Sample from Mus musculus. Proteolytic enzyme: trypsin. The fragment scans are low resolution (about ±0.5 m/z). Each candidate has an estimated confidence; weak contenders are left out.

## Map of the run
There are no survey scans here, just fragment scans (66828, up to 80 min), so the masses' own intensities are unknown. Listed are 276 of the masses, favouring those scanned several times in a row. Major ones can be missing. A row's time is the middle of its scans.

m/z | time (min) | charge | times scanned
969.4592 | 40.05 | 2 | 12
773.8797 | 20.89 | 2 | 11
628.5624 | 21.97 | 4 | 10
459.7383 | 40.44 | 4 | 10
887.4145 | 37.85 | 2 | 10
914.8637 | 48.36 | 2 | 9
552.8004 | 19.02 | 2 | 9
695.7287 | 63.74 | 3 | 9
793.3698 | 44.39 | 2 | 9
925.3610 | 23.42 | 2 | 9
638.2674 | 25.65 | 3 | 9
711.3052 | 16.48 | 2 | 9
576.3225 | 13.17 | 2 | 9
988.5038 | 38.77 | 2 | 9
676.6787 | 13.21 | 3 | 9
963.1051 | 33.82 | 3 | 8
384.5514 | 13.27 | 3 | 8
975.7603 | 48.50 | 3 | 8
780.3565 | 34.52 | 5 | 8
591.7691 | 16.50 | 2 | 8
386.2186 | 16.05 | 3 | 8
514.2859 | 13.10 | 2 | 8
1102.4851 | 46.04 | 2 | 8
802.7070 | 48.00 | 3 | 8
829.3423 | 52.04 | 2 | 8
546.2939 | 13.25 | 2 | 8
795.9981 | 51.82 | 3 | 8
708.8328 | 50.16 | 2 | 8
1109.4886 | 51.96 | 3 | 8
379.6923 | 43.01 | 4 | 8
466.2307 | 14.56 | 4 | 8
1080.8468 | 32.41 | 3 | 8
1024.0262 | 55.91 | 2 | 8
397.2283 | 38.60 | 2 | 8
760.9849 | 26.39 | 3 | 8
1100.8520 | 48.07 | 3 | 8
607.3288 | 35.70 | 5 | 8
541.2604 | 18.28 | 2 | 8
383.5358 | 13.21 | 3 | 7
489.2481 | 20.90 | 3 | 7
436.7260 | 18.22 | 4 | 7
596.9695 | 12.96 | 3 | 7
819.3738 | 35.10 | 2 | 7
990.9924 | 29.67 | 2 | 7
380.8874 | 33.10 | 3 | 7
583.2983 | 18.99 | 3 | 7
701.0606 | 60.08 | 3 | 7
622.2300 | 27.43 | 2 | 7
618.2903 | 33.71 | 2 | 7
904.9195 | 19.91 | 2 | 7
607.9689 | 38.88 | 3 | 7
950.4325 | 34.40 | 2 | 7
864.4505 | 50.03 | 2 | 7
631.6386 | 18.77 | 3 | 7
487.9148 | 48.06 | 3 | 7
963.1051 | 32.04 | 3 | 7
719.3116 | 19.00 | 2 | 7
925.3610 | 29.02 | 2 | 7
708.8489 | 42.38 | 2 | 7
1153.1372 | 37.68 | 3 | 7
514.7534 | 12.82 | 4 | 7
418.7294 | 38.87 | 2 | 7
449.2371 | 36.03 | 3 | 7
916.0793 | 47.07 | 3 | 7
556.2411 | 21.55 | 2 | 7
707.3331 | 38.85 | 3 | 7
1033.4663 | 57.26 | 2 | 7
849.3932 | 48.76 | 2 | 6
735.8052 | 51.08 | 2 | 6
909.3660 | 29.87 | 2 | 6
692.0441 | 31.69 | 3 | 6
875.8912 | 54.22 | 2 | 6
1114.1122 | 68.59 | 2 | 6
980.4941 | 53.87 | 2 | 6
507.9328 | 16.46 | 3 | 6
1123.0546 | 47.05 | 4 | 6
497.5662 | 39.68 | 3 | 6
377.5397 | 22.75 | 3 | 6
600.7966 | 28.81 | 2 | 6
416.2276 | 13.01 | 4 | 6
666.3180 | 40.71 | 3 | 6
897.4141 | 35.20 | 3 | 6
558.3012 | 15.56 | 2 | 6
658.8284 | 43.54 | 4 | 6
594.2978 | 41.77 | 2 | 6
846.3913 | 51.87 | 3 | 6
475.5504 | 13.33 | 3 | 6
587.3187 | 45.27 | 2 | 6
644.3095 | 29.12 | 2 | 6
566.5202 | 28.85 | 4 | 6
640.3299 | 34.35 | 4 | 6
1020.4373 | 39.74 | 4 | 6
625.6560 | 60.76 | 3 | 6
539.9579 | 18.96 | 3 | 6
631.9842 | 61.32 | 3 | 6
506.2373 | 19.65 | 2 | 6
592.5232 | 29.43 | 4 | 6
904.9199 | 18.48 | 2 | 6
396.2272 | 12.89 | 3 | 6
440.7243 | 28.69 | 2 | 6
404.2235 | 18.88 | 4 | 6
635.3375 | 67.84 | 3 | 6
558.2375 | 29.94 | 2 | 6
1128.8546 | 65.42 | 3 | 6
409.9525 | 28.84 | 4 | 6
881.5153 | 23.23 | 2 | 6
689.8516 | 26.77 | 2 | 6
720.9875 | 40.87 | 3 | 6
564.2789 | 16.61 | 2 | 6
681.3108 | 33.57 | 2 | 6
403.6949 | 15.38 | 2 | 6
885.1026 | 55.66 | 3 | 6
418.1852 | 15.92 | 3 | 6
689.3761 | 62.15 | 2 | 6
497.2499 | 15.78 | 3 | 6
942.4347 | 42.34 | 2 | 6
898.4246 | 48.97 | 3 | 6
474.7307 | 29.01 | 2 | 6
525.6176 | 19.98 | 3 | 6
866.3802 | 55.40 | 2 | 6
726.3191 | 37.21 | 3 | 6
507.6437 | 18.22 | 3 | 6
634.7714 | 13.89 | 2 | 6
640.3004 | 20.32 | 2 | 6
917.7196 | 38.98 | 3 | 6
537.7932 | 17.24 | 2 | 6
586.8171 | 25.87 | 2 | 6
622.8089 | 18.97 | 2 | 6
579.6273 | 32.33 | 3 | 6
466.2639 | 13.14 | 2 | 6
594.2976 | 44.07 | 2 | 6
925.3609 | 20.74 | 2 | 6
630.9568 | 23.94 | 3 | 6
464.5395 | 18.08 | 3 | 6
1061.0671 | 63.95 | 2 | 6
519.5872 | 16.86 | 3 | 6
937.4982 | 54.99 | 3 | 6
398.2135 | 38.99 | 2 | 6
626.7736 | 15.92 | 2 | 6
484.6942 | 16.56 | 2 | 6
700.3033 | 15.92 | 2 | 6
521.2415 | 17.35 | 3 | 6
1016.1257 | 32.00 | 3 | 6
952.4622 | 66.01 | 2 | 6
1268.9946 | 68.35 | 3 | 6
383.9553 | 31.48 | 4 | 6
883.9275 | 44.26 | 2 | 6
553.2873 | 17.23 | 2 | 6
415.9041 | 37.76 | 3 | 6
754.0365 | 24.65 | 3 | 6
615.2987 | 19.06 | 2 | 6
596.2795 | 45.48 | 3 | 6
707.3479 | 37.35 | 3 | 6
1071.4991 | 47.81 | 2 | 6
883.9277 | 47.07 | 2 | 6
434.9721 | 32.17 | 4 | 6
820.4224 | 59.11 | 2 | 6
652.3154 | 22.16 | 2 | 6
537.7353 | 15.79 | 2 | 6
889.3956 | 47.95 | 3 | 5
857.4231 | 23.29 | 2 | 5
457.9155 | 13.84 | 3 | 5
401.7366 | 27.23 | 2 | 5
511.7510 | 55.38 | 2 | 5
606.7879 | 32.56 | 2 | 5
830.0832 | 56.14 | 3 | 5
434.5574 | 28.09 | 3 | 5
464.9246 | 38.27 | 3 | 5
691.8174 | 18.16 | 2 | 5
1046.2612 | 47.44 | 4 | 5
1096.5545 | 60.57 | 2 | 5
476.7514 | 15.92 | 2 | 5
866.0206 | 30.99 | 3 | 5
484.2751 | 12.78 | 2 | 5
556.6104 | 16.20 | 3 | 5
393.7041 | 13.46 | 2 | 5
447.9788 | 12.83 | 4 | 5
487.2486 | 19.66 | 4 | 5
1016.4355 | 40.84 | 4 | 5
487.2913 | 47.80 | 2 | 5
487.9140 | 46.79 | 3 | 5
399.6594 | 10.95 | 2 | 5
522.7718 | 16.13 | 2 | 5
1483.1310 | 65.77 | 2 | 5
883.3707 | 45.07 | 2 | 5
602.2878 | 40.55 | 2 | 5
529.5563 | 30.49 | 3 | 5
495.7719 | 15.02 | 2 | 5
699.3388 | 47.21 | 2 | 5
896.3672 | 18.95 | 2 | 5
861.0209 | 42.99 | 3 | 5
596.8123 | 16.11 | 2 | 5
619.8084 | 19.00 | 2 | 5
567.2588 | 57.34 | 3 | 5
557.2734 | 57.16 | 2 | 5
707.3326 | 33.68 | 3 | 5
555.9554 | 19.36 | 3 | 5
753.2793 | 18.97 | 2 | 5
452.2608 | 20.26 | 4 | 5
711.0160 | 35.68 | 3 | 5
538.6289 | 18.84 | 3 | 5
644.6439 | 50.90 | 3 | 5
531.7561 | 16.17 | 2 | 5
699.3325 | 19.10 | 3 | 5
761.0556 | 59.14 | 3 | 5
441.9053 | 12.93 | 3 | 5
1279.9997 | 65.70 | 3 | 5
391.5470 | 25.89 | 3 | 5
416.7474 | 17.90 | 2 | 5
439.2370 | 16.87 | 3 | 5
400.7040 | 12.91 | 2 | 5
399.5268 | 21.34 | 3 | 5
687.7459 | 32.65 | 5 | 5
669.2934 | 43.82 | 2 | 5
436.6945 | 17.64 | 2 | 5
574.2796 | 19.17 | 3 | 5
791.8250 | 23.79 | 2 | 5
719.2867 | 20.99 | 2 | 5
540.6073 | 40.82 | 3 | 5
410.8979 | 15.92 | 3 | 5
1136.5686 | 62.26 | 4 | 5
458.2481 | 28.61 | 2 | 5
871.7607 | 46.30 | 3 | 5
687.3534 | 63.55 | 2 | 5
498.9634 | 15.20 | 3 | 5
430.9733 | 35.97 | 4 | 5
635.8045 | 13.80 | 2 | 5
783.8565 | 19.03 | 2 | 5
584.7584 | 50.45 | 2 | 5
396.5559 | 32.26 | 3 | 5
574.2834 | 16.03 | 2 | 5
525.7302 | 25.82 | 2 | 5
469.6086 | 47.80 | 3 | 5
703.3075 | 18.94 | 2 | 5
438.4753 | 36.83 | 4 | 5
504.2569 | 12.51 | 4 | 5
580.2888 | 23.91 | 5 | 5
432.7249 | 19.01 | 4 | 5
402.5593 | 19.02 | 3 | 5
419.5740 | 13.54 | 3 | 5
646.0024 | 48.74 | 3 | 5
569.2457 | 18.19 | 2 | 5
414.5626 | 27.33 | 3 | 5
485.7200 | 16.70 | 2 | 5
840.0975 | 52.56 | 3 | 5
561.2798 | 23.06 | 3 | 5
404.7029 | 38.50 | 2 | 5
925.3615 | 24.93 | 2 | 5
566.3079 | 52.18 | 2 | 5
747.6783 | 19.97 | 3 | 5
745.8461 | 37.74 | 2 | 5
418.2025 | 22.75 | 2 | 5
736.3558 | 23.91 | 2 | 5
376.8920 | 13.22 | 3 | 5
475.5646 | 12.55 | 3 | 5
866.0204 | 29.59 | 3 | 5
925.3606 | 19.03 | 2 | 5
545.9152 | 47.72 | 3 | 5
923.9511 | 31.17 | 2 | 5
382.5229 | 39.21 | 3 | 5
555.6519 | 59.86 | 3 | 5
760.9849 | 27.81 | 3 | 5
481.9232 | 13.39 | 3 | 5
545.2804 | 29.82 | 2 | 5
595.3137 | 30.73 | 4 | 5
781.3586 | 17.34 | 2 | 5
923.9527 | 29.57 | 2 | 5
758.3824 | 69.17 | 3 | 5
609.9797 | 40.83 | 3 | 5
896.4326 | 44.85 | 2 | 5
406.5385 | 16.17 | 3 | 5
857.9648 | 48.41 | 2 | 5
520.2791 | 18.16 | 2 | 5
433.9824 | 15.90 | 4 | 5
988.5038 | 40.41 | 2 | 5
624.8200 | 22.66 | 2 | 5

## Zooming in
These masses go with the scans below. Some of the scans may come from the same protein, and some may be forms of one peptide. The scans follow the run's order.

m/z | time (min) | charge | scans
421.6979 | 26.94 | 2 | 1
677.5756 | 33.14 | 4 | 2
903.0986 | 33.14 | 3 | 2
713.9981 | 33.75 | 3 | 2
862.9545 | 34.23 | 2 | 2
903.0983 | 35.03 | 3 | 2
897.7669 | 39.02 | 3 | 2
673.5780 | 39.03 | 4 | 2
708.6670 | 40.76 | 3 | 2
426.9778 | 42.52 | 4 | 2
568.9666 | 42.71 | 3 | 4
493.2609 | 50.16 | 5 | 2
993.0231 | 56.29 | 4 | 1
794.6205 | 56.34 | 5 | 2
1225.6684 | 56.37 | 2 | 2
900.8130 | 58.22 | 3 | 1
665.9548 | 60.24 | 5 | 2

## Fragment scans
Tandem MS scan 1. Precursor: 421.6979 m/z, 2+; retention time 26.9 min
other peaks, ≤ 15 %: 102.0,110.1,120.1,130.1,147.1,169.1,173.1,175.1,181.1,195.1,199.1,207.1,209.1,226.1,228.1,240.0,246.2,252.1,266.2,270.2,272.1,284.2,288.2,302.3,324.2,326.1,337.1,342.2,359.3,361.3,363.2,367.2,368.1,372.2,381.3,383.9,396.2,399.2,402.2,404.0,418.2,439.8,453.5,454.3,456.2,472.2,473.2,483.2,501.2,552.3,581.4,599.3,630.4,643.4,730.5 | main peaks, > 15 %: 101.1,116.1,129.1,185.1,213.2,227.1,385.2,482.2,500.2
Peak labels:
- y1 +P, 116.1
- y6, 630.4
- b2 +DP, 213.2
- b3 +E, 342.2
- b4 +G, 399.2
- b5 +T, 500.2
- b6 +V, 599.3
- y2-H2O, 226.1
- y2-NH3, 227.1
- y3-NH3, 326.1
- b2-H2O, 195.1
- b3-H2O, 324.2
- b4-H2O, 381.3
- b5-H2O, 482.2
- b6-H2O, 581.4
- a2, 185.1
- b5-H2O iso1, 483.2
- b5 iso1, 501.2
Potential peptides:
  DPEGTVQP (0.99)
Protein: Cysteine-rich protein 2 (Crip2, Q9DCT8)

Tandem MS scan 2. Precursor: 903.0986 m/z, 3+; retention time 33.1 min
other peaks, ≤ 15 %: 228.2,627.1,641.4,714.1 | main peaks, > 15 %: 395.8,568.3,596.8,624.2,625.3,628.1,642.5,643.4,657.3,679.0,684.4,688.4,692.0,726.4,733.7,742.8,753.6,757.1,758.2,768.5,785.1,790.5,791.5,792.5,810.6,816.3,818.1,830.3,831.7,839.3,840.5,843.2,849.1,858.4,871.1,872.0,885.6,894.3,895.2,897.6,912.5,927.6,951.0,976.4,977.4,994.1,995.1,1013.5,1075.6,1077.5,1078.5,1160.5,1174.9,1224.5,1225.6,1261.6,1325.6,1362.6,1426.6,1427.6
Peak labels:
- y6, 790.5
- y6++, 395.8
- y8 +GE, 976.4
- y9 +T, 1077.5
- y10 +F, 1224.5
- y11 +T, 1325.6
- y12 +T, 1426.6
- b6, 568.3
- b7 +G, 625.3
- b14++, 641.4
- b15++ +T, 692.0
- b17++ +TF, 816.3
- b3-H2O, 228.2
- b16-H2O++, 733.7
- y20+++ or y12++, 714.1
- y6 iso1, 791.5
- y8 iso1, 977.4
- y9 iso1, 1078.5
- y10 iso1, 1225.6
- y12 iso1, 1427.6
Potential peptides:
  TSGPPKGPSKASSVTTFTGEPNM(+15.99)C(+57.02)PR (0.90)
Protein: Cysteine-rich protein 2 (Crip2, Q9DCT8)

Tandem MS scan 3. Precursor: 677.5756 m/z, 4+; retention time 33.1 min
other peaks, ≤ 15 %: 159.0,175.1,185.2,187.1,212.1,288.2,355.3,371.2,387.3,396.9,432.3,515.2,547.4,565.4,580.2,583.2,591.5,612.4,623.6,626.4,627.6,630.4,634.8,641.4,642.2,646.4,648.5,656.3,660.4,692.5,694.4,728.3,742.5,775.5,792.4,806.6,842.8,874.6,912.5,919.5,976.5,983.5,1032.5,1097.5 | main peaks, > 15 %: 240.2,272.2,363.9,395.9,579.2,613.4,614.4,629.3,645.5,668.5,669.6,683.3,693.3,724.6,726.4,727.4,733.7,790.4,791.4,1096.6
The same neutral mass as scan 2, in a different charge state and at about the same time. Recurring here: scan 2's b14++, y6, y6++ and y8.
Peak labels:
- y1 +R, 175.1
- y2 +P, 272.2
- y3 +C(+57.02), 432.3
- y4 +M(+15.99), 579.2
- y5 +N, 693.3
- y6 +P, 790.4
- y6++, 395.9
- y7 +E, 919.5
- y8 +G, 976.5
- b14++, 641.4
- b16++ +TT, 742.5
- y5 iso1, 694.4
- y6 iso1, 791.4
Potential peptides:
  TSGPPKGPSKASSVTTFTGEPNM(+15.99)C(+57.02)PR (0.90)
Protein: Cysteine-rich protein 2 (Crip2, Q9DCT8)

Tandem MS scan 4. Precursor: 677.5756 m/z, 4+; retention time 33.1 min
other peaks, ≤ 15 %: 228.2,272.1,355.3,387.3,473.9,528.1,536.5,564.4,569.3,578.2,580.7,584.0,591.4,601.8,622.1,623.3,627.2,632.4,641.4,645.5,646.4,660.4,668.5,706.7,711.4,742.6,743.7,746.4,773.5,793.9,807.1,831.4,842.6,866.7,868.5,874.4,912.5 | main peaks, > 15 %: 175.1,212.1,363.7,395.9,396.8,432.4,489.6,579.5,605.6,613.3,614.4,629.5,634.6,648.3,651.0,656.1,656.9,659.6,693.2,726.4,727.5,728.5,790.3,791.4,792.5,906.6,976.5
Same precursor as scan 3 and at about the same time. The peaks in common include that scan's b16++, y1, y2, y3, y5, y6, y6++ and y8.
Peak labels:
- y1 +R, 175.1
- y2 +P, 272.1
- y3 +C(+57.02), 432.4
- y5 +NM(+15.99), 693.2
- y6 +P, 790.3
- y6++, 395.9
- y8 +GE, 976.5
- b14++, 641.4
- b16++ +TT, 742.6
- b18++ +FT, 866.7
- b3-H2O, 228.2
- y14++ or b17-H2O++, 807.1
Potential peptides:
  TSGPPKGPSKASSVTTFTGEPNM(+15.99)C(+57.02)PR (0.90)
Protein: Cysteine-rich protein 2 (Crip2, Q9DCT8)

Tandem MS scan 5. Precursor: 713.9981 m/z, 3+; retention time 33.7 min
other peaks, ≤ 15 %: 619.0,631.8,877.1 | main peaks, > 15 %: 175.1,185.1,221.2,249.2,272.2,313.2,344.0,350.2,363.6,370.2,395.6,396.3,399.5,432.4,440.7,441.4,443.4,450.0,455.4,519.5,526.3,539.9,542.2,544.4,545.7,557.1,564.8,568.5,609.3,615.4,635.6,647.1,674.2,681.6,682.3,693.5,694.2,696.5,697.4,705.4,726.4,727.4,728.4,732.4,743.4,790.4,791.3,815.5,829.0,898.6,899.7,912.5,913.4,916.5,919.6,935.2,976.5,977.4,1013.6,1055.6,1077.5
Compared with scan 3, the neutral mass is about 567.30 Da lighter. The peaks in common include scan 3's y1, y2, y5, y6, y6++, y7 and y8.
Peak labels:
- y1 +R, 175.1
- y2 +P, 272.2
- y5 +NM(+15.99)C(+57.02), 693.5
- y6 +P, 790.4
- y6++, 395.6
- y7 +E, 919.6
- y8 +G, 976.5
- y9 +T, 1077.5
- b4, 370.2
- b5 +A, 441.4
- b5++, 221.2
- b7 +SS, 615.4
- b9 +VT, 815.5
- b10 +T, 916.5
- b18++, 935.2
- b10-H2O, 898.6
- y6 iso1, 791.3
- y8 iso1, 977.4
Potential peptides:
  GPSKASSVTTFTGEPNM(+15.99)C(+57.02)PR (0.99)
Protein: Cysteine-rich protein 2 (Crip2, Q9DCT8)

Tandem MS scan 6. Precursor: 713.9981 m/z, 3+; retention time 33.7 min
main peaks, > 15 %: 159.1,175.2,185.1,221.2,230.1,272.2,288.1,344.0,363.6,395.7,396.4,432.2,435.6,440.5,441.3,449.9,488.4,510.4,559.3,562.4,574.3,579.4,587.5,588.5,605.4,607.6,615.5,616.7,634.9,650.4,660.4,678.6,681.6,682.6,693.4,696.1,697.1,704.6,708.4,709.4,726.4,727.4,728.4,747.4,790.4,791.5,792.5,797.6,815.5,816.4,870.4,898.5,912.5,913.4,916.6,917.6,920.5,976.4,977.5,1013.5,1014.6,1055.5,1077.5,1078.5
Same precursor as scan 5 and at about the same time. The peaks in common include scan 5's b10, y1, y2, y5, y6, y6++, y8 and y9.
Peak labels:
- y1 +R, 175.2
- y2 +P, 272.2
- y3 +C(+57.02), 432.2
- y4 +M(+15.99), 579.4
- y5 +N, 693.4
- y6 +P, 790.4
- y6++, 395.7
- y8 +GE, 976.4
- y9 +T, 1077.5
- b5++, 221.2
- b7 +SS, 615.5
- b9 +VT, 815.5
- b10 +T, 916.6
- b10-H2O, 898.5
- b10-H2O++, 449.9
- p-H2O+++, 708.4
- y6 iso1, 791.5
- y8 iso1, 977.5
- y9 iso1, 1078.5
Potential peptides:
  GPSKASSVTTFTGEPNM(+15.99)C(+57.02)PR (0.99)
Protein: Cysteine-rich protein 2 (Crip2, Q9DCT8)

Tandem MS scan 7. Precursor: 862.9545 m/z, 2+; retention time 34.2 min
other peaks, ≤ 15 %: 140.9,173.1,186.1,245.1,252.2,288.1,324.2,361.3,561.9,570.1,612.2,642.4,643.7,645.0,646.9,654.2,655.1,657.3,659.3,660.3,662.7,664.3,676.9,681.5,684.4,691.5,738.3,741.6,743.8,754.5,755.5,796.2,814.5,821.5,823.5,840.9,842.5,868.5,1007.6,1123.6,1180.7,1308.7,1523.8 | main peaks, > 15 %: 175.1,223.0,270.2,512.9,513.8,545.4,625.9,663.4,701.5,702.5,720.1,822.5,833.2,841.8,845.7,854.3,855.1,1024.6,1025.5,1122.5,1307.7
Peak labels:
- y1 +R, 175.1
- y4 +PC(+57.02)L, 545.4
- y7 +WHR, 1024.6
- b10, 1180.7
- y6-NH3, 821.5
- y10-NH3, 1307.7
- a2, 173.1
- b3-H2O or y2-H2O, 270.2
- b3 or y2, 288.1
- y7++ or b9++, 512.9
- b7-NH3 or y5-NH3, 684.4
- y5 or b7, 701.5
- b9-NH3 or y7-NH3, 1007.6
- p-H2O++, 854.3
- y7 iso1, 1025.5
- y10-NH3 iso1, 1308.7
Potential peptides:
  VTSLGKDWHRPC(+57.02)LR (0.99)
Protein: Cysteine-rich protein 2 (Crip2, Q9DCT8)

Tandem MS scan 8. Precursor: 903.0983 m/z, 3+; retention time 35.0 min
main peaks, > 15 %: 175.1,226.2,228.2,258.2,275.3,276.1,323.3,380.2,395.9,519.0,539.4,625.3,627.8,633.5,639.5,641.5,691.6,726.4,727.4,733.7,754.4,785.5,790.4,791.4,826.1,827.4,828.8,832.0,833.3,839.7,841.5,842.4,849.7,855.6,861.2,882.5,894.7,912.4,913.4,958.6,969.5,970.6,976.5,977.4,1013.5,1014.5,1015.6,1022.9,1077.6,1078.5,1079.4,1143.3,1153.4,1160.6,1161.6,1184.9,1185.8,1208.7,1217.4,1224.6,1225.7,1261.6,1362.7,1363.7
The same neutral mass as scan 3, in a different charge state, but 2 min later. The peaks in common include that scan's b14++, y1, y6 and y8.
Peak labels:
- y1 +R, 175.1
- y6, 790.4
- y8 +GE, 976.5
- y9 +T, 1077.6
- y10 +F, 1224.6
- b7, 625.3
- b14++, 641.5
- y6 iso1, 791.4
- y8 iso1, 977.4
- y9 iso1, 1078.5
- y10 iso1, 1225.7
Potential peptides:
  TSGPPKGPSKASSVTTFTGEPNM(+15.99)C(+57.02)PR (0.90)
Protein: Cysteine-rich protein 2 (Crip2, Q9DCT8)

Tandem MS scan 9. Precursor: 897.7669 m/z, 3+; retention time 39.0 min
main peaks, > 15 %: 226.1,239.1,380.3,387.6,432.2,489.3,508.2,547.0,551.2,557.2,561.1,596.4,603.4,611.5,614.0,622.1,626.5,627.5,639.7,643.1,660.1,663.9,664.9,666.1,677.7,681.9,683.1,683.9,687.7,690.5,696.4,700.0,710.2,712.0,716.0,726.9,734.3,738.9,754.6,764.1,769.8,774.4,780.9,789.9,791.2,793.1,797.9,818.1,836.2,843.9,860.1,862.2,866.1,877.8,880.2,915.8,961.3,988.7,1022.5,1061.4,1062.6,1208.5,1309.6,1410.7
Compared with scan 8, this peptide measures about 15.99 Da lighter. Shifted by that mass: scan 8's y6 to 774.4, y9 to 1061.4, y10 to 1208.5.
Peak labels:
- y3 +C(+57.02)PR, 432.2
- y6 +PNM, 774.4
- y9 +TGE, 1061.4
- y10 +F, 1208.5
- y11 +T, 1309.6
- y12 +T, 1410.7
- y16++, 877.8
- b6-NH3, 551.2
- b16-NH3++, 734.3
Potential peptides:
  TSGPPKGPSKASSVTTFTGEPNMC(+57.02)PR (0.90)
Protein: Cysteine-rich protein 2 (Crip2, Q9DCT8)

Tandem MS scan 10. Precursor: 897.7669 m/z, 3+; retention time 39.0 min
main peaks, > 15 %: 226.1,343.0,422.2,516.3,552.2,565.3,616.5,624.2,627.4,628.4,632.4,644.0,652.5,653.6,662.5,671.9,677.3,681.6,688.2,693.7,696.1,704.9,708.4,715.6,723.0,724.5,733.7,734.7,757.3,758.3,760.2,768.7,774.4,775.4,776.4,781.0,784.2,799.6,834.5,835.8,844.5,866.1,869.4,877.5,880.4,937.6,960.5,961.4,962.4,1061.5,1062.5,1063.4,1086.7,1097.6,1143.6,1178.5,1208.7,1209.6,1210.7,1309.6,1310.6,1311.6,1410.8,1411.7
The same precursor as scan 9 and at about the same time. The peaks in common include that scan's y6, y9, y10, y11 and y12.
Peak labels:
- y5, 677.3
- y6 +P, 774.4
- y8 +GE, 960.5
- y9 +T, 1061.5
- y10 +F, 1208.7
- y11 +T, 1309.6
- y12 +T, 1410.8
- b10, 937.6
- b24++, 1210.7
- b16-H2O++, 733.7
- y6 iso1, 775.4
- y8 iso1, 961.4
- y9 iso1, 1062.5
- y10 iso1, 1209.6
- y12 iso1, 1411.7
Potential peptides:
  TSGPPKGPSKASSVTTFTGEPNMC(+57.02)PR (0.90)
Protein: Cysteine-rich protein 2 (Crip2, Q9DCT8)

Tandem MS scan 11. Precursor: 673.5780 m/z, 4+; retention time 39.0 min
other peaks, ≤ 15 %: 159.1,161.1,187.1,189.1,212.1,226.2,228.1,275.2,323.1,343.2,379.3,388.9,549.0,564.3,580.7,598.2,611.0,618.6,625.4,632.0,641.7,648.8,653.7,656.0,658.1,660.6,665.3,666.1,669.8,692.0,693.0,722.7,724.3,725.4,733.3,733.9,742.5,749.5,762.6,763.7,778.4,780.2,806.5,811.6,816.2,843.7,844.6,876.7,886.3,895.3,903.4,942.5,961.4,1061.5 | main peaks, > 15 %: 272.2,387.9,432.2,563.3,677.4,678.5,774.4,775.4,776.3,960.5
Same neutral mass as scan 9, at another charge and at about the same time. Shared peaks include that scan's y3, y6 and y9.
Peak labels:
- y2 +PR, 272.2
- y3 +C(+57.02), 432.2
- y4 +M, 563.3
- y5 +N, 677.4
- y6 +P, 774.4
- y6++, 387.9
- y7 +E, 903.4
- y8 +G, 960.5
- y9 +T, 1061.5
- b2 +TS, 189.1
- b4 +GP, 343.2
- b7 +PKG, 625.4
- b14++, 641.7
- b15++ +T, 692.0
- b16++ +T, 742.5
- b19++ +FTG, 895.3
- b3-H2O, 228.1
- a2, 161.1
- y5 iso1, 678.5
- y6 iso1, 775.4
- y8 iso1, 961.4
Potential peptides:
  TSGPPKGPSKASSVTTFTGEPNMC(+57.02)PR (0.99)
Protein: Cysteine-rich protein 2 (Crip2, Q9DCT8)

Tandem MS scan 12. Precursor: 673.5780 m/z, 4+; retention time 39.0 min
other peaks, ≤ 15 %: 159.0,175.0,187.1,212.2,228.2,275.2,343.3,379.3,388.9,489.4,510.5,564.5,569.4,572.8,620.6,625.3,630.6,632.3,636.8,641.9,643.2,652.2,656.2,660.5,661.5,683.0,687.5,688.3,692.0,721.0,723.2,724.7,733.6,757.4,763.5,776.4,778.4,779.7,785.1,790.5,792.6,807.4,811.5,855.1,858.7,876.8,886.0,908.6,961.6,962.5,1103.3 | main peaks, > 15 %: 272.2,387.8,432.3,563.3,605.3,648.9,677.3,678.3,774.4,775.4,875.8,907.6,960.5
Same precursor as scan 11 and at about the same time. Recurring here: scan 11's b15++, y2, y3, y4, y5, y6, y6++ and y8.
Peak labels:
- y1 +R, 175.0
- y2 +P, 272.2
- y3 +C(+57.02), 432.3
- y4 +M, 563.3
- y5 +N, 677.3
- y6 +P, 774.4
- y6++, 387.8
- y8 +GE, 960.5
- b4, 343.3
- b7 +PKG, 625.3
- b15++, 692.0
- y6-NH3, 757.4
- b3-H2O, 228.2
- b15-H2O++, 683.0
- b16-H2O++, 733.6
- b19-H2O++, 886.0
- y4 iso1, 564.5
- y5 iso1, 678.3
- y6 iso1, 775.4
- y8 iso1, 961.6
Potential peptides:
  TSGPPKGPSKASSVTTFTGEPNMC(+57.02)PR (0.90)
Protein: Cysteine-rich protein 2 (Crip2, Q9DCT8)

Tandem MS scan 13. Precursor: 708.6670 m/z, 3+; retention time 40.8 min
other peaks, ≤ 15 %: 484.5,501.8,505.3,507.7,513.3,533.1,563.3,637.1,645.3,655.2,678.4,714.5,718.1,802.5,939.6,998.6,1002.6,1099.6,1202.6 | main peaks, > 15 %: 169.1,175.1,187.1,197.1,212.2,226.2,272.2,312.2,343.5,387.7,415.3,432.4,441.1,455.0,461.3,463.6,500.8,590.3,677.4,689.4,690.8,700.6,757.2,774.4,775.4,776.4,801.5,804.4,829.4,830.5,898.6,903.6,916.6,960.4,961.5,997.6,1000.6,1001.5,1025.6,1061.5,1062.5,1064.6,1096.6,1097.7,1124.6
Against scan 5, the neutral mass is about 15.99 Da lighter. Shared peaks include that scan's b10, y1 and y2. Shifted by that mass, divided by the ion's charge: that scan's y5 to 677.4, y6 to 774.4, y6++ to 387.7, y7 to 903.6, y8 to 960.4.
Peak labels:
- y1 +R, 175.1
- y2 +P, 272.2
- y3 +C(+57.02), 432.4
- y4 +M, 563.3
- y5 +N, 677.4
- y6 +P, 774.4
- y6++, 387.7
- y7 +E, 903.6
- y8 +G, 960.4
- y9 +T, 1061.5
- b8, 714.5
- b10 +TT, 916.6
- y3-NH3, 415.3
- b10-H2O, 898.6
- y5 iso1, 678.4
- y6 iso1, 775.4
- y8 iso1, 961.5
- y9 iso1, 1062.5
Potential peptides:
  GPSKASSVTTFTGEPNMC(+57.02)PR (0.99)
Protein: Cysteine-rich protein 2 (Crip2, Q9DCT8)

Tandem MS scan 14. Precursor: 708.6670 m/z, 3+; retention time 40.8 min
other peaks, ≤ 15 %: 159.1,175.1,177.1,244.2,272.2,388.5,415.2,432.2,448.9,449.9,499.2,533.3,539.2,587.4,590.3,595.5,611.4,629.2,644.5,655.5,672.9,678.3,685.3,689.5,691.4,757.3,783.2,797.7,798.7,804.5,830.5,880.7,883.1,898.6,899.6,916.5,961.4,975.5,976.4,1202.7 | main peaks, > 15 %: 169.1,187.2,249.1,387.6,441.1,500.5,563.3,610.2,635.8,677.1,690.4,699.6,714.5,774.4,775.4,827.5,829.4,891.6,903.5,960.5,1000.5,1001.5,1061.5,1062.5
Same precursor as scan 13 and at about the same time. Recurring here: scan 13's y1, y2, y3, y4, y6, y7, y8 and y9.
Peak labels:
- y1 +R, 175.1
- y2 +P, 272.2
- y3 +C(+57.02), 432.2
- y4 +M, 563.3
- y6 +PN, 774.4
- y7 +E, 903.5
- y8 +G, 960.5
- y9 +T, 1061.5
- y11++ +TF, 655.5
- b8, 714.5
- b10 +TT, 916.5
- b19++, 975.5
- y3-NH3, 415.2
- y6-NH3, 757.3
- b10-H2O, 898.6
- b10-H2O++, 449.9
- a7, 587.4
- y6 iso1, 775.4
- y8 iso1, 961.4
- y9 iso1, 1062.5
Potential peptides:
  GPSKASSVTTFTGEPNMC(+57.02)PR (0.99)
Protein: Cysteine-rich protein 2 (Crip2, Q9DCT8)

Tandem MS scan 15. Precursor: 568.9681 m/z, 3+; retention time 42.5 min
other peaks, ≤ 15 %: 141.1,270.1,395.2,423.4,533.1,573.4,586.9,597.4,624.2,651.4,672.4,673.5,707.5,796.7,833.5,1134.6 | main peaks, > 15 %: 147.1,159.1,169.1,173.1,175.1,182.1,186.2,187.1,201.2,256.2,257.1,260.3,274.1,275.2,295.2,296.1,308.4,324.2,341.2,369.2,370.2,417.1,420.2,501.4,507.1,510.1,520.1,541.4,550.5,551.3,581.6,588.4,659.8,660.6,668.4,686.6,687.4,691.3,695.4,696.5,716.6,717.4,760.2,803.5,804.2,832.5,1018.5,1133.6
Peak labels:
- y1 +K, 147.1
- y2 +L, 260.3
- y3 +C(+57.02), 420.2
- y5 +KF, 695.4
- y6 +H, 832.5
- y7 +W, 1018.5
- y7++, 510.1
- y8 +D, 1133.6
- y10++ +GK, 659.8
- y11++ +L, 716.6
- y12++ +S, 760.2
- y13++ +S, 803.5
- b2 +VS, 187.1
- b3 +S, 274.1
- b2-H2O, 169.1
- b3-H2O, 256.2
- b4-H2O, 369.2
- imm. W, 159.1
- y5 iso1, 696.5
- y6 iso1, 833.5
- y8 iso1, 1134.6
Potential peptides:
  VSSLGKDWHKFC(+57.02)LK (0.99)
Protein: Cysteine-rich protein 2 (Crip2, Q9DCT8)

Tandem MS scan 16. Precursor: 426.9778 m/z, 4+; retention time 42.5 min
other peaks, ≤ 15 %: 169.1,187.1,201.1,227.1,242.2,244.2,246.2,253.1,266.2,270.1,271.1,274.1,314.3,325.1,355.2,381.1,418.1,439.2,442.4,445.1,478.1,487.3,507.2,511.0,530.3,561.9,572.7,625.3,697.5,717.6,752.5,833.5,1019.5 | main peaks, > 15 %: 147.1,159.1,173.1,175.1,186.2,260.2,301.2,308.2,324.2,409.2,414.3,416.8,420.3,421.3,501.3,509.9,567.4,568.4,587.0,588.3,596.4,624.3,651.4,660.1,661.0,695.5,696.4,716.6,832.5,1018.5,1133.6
Same neutral mass as scan 15, at another charge and at about the same time. Recurring here: that scan's y3, y5, y6, y7, y7++, y8, y10++ and y11++.
Peak labels:
- y1 +K, 147.1
- y2 +L, 260.2
- y3 +C(+57.02), 420.3
- y4 +F, 567.4
- y5 +K, 695.5
- y6 +H, 832.5
- y6++, 416.8
- y7 +W, 1018.5
- y7++, 509.9
- y8 +D, 1133.6
- y10++ +GK, 660.1
- y11++ +L, 716.6
- b3 +VSS, 274.1
- y2-H2O, 242.2
- b2-H2O, 169.1
- a3, 246.2
- y4 iso1, 568.4
- y5 iso1, 696.4
- y6 iso1, 833.5
- y7 iso1, 1019.5
Potential peptides:
  VSSLGKDWHKFC(+57.02)LK (0.99)
Protein: Cysteine-rich protein 2 (Crip2, Q9DCT8)

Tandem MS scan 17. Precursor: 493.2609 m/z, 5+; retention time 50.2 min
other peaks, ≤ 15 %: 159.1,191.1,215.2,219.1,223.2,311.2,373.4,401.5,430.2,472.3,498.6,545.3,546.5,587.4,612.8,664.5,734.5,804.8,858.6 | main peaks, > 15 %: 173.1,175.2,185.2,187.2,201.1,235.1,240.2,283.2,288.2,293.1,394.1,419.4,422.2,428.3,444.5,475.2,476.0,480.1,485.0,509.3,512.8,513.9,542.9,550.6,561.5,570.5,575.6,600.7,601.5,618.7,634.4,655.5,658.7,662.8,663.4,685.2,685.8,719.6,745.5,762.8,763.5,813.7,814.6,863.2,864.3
Peak labels:
- y1 +R, 175.2
- y2 +L, 288.2
- y4 +PC(+57.02), 545.3
- y7++ +WHR, 512.8
- y12++, 762.8
- y13++ +T, 813.7
- y14++ +V, 863.2
- y15+++ +K, 618.7
- b7++, 419.4
- y3-H2O, 430.2
- a2, 235.1
- y10++ or b12++, 662.8
- imm. W, 159.1
Potential peptides:
  VYFAEKVTSLGKDWHRPC(+57.02)LR (0.99)
Protein: Cysteine-rich protein 2 (Crip2, Q9DCT8)

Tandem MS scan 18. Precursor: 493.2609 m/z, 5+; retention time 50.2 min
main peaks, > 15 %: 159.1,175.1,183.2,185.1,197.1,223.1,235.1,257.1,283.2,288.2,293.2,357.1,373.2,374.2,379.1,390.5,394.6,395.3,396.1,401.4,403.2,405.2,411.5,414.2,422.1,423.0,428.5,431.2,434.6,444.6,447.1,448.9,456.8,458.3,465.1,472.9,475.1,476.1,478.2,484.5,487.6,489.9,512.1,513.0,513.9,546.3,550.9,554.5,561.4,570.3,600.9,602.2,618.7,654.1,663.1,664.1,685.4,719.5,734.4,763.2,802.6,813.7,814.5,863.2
Same precursor as scan 17 and at about the same time. Recurring here: scan 17's y1, y2, y12++, y13++ and y14++.
Peak labels:
- y1 +R, 175.1
- y2 +L, 288.2
- y10++, 663.1
- y11++ +L, 719.5
- y12++ +S, 763.2
- y13++ +T, 813.7
- y14++ +V, 863.2
- a2, 235.1
- y7++ or b9++, 513.0
- p-H2O^5, 489.9
- imm. W, 159.1
Potential peptides:
  VYFAEKVTSLGKDWHRPC(+57.02)LR (0.99)
Protein: Cysteine-rich protein 2 (Crip2, Q9DCT8)

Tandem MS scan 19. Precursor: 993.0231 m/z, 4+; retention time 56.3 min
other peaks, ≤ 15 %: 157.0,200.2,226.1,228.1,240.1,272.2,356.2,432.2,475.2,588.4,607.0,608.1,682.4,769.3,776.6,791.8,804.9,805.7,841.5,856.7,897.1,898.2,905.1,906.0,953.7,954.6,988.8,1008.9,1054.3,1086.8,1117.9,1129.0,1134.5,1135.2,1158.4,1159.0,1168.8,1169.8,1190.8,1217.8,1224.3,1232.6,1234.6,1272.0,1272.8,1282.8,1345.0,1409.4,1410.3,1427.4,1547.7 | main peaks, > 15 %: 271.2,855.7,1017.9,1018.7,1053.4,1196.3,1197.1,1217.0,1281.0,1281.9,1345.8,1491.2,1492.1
Peak labels:
- y3 +ERK, 432.2
- y10++, 607.0
- y13++ +PIE, 776.6
- y15++ +TG, 855.7
- y16++ +V, 905.1
- y18++ +PQ, 1017.9
- y19++ +A, 1053.4
- y20++ +E, 1117.9
- y22++ +QT, 1232.6
- y23++ +P, 1281.0
- y24++ +K, 1345.0
- y24+++, 897.1
- y25++ +E, 1409.4
- y26++ +Y, 1491.2
- y27++ +I, 1547.7
- y33+++, 1196.3
- b2 +GV, 157.0
- b3 +N, 271.2
- a4, 356.2
- y30+++ or b12-H2O, 1134.5
- y35+++ or y23-H2O++, 1272.0
Potential peptides:
  GVNIGGAGSYIYEKPQTEAPQVTGPIEVPVVRTEERK (0.99)
Protein: Cysteine-rich protein 2 (Crip2, Q9DCT8)

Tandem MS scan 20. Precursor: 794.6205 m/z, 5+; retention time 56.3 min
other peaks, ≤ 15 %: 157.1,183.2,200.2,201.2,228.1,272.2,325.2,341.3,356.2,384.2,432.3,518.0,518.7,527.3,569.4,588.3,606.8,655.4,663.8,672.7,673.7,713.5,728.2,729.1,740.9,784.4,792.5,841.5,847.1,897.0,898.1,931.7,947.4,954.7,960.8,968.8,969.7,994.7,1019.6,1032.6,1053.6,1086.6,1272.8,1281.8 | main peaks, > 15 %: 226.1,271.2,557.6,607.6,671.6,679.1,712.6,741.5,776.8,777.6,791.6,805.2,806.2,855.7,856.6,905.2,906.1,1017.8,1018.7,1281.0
Same neutral mass as scan 19, in a different charge state and at about the same time. The peaks in common include that scan's y3, y10++, y13++, y15++, y16++, y18++, y23++ and y24+++.
Peak labels:
- y3 +ERK, 432.3
- y9++, 557.6
- y10++ +V, 606.8
- y11++ +E, 671.6
- y12++ +I, 728.2
- y13++ +P, 776.8
- y14++ +G, 805.2
- y15++ +T, 855.7
- y16++ +V, 905.2
- y18++ +PQ, 1017.8
- y18+++, 679.1
- y23++, 1281.0
- y24+++ +K, 897.0
- y28+++, 1086.6
- b2 +GV, 157.1
- b3 +N, 271.2
- b4 +I, 384.2
- b7 +GGA, 569.4
- b19++, 968.8
- a4, 356.2
Potential peptides:
  GVNIGGAGSYIYEKPQTEAPQVTGPIEVPVVRTEERK (0.99)
Protein: Cysteine-rich protein 2 (Crip2, Q9DCT8)

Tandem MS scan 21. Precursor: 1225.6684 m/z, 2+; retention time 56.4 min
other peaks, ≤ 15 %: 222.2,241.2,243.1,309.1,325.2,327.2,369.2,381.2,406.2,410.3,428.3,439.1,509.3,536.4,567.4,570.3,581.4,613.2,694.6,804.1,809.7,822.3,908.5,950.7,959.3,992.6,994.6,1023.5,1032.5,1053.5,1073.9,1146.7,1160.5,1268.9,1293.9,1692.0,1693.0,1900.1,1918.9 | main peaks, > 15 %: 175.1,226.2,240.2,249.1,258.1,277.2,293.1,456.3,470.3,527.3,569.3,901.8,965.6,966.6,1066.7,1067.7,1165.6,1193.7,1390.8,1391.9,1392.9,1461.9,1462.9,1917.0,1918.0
Peak labels:
- y1 +R, 175.1
- y4 +PVV, 470.3
- y5 +V, 569.3
- y8 +PIE, 908.5
- y9 +G, 965.6
- y10 +T, 1066.7
- y11 +V, 1165.6
- y12 +Q, 1293.9
- y13 +P, 1390.8
- y14 +A, 1461.9
- y16 +TE, 1692.0
- y18 +PQ, 1917.0
- y18++, 959.3
- b2 +IY, 277.2
- b3 +E, 406.2
- b5-H2O, 613.2
- a2, 249.1
- a9, 1032.5
- y5 iso1, 570.3
- y9 iso1, 966.6
- y10 iso1, 1067.7
- y13 iso1, 1391.9
- y14 iso1, 1462.9
- y16 iso1, 1693.0
- y18 iso1, 1918.0
Potential peptides:
  IYEKPQTEAPQVTGPIEVPVVR (0.99)
Protein: Cysteine-rich protein 2 (Crip2, Q9DCT8)

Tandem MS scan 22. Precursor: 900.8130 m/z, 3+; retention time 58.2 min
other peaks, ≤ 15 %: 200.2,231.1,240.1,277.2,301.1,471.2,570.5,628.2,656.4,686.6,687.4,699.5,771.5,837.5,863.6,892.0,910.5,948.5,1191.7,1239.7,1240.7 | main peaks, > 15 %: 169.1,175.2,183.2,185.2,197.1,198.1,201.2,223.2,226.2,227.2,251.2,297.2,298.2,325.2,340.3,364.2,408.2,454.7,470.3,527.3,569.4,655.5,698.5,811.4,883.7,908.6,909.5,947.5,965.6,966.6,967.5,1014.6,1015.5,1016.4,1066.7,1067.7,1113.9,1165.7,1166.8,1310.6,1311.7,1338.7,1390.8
Against scan 21, this peptide measures about 250.09 Da heavier. The peaks in common include that scan's y1, y4, y5, y8, y9, y10, y11 and y13. Moved by the same mass: scan 21's b2 to 527.3 (b4 here).
Peak labels:
- y1 +R, 175.2
- y4 +PVV, 470.3
- y5 +V, 569.4
- y6 +E, 698.5
- y7 +I, 811.4
- y8 +P, 908.6
- y9 +G, 965.6
- y10 +T, 1066.7
- y11 +V, 1165.7
- y13 +PQ, 1390.8
- b2 +SY, 251.2
- b3 +I, 364.2
- b4 +Y, 527.3
- b10, 1239.7
- b11 +A, 1310.6
- b7-H2O, 863.6
- a2, 223.2
- y5 iso1, 570.5
- y6 iso1, 699.5
- y8 iso1, 909.5
- y9 iso1, 966.6
- y10 iso1, 1067.7
- y11 iso1, 1166.8
- b10 iso1, 1240.7
Potential peptides:
  SYIYEKPQTEAPQVTGPIEVPVVR (0.99)
Protein: Cysteine-rich protein 2 (Crip2, Q9DCT8)

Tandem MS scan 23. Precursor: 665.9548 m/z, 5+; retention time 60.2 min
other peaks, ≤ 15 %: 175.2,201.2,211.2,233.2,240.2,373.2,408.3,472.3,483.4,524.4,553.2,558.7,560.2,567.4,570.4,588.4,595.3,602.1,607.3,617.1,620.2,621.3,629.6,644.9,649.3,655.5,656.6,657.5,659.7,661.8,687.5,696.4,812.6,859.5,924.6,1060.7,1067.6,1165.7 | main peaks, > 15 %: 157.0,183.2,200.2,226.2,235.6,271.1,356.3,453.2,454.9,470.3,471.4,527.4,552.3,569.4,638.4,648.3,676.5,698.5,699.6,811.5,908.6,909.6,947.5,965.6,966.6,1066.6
Relative to scan 22, the neutral mass is about 625.32 Da heavier. Recurring here: that scan's y4, y5, y6, y7, y8, y9, y10 and y11.
Peak labels:
- y1 +R, 175.2
- y3 +VV, 373.2
- y4 +P, 470.3
- y5 +V, 569.4
- y6 +E, 698.5
- y7 +I, 811.5
- y8 +P, 908.6
- y8++, 454.9
- y9 +G, 965.6
- y9++, 483.4
- y10 +T, 1066.6
- y11 +V, 1165.7
- b3 +GVN, 271.1
- y3-NH3 or a4, 356.3
- b7-NH3 or y5-NH3, 552.3
- b17-H2O++ or b10-NH3, 859.5
- y4 iso1, 471.4
- y5 iso1, 570.4
- y6 iso1, 699.6
- y7 iso1, 812.6
- y8 iso1, 909.6
- y9 iso1, 966.6
- y10 iso1, 1067.6
Potential peptides:
  GVNIGGAGSYIYEKPQTEAPQVTGPIEVPVVR (0.90)
Protein: Cysteine-rich protein 2 (Crip2, Q9DCT8)

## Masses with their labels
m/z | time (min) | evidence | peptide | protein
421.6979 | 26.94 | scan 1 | DPEGTVQP | Crip2
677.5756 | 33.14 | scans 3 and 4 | TSGPPKGPSKASSVTTFTGEPNM(+15.99)C(+57.02)PR | Crip2
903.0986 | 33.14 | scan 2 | TSGPPKGPSKASSVTTFTGEPNM(+15.99)C(+57.02)PR | Crip2
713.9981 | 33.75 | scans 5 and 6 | GPSKASSVTTFTGEPNM(+15.99)C(+57.02)PR | Crip2
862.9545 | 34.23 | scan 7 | VTSLGKDWHRPC(+57.02)LR | Crip2
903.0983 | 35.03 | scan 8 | TSGPPKGPSKASSVTTFTGEPNM(+15.99)C(+57.02)PR | Crip2
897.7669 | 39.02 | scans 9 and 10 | TSGPPKGPSKASSVTTFTGEPNMC(+57.02)PR | Crip2
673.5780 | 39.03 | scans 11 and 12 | TSGPPKGPSKASSVTTFTGEPNMC(+57.02)PR | Crip2
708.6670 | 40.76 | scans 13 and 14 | GPSKASSVTTFTGEPNMC(+57.02)PR | Crip2
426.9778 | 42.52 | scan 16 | VSSLGKDWHKFC(+57.02)LK | Crip2
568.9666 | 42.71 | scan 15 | VSSLGKDWHKFC(+57.02)LK | Crip2
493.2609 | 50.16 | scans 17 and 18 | VYFAEKVTSLGKDWHRPC(+57.02)LR | Crip2
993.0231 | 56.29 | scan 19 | GVNIGGAGSYIYEKPQTEAPQVTGPIEVPVVRTEERK | Crip2
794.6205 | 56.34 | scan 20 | GVNIGGAGSYIYEKPQTEAPQVTGPIEVPVVRTEERK | Crip2
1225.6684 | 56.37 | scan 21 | IYEKPQTEAPQVTGPIEVPVVR | Crip2
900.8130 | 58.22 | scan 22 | SYIYEKPQTEAPQVTGPIEVPVVR | Crip2
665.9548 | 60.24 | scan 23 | GVNIGGAGSYIYEKPQTEAPQVTGPIEVPVVR | Crip2

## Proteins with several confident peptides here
- Scans 1, 2, 3, 4, 5, 6, 7, 8, 9, 10, 11, 12, 13, 14, 15, 16, 17, 18, 19, 20, 21, 22 and 23: 10 peptides of Cysteine-rich protein 2 (Crip2, Q9DCT8). These scans cover residues 18-31, 66-128, 133-152 and 201-208 of its 208 residues.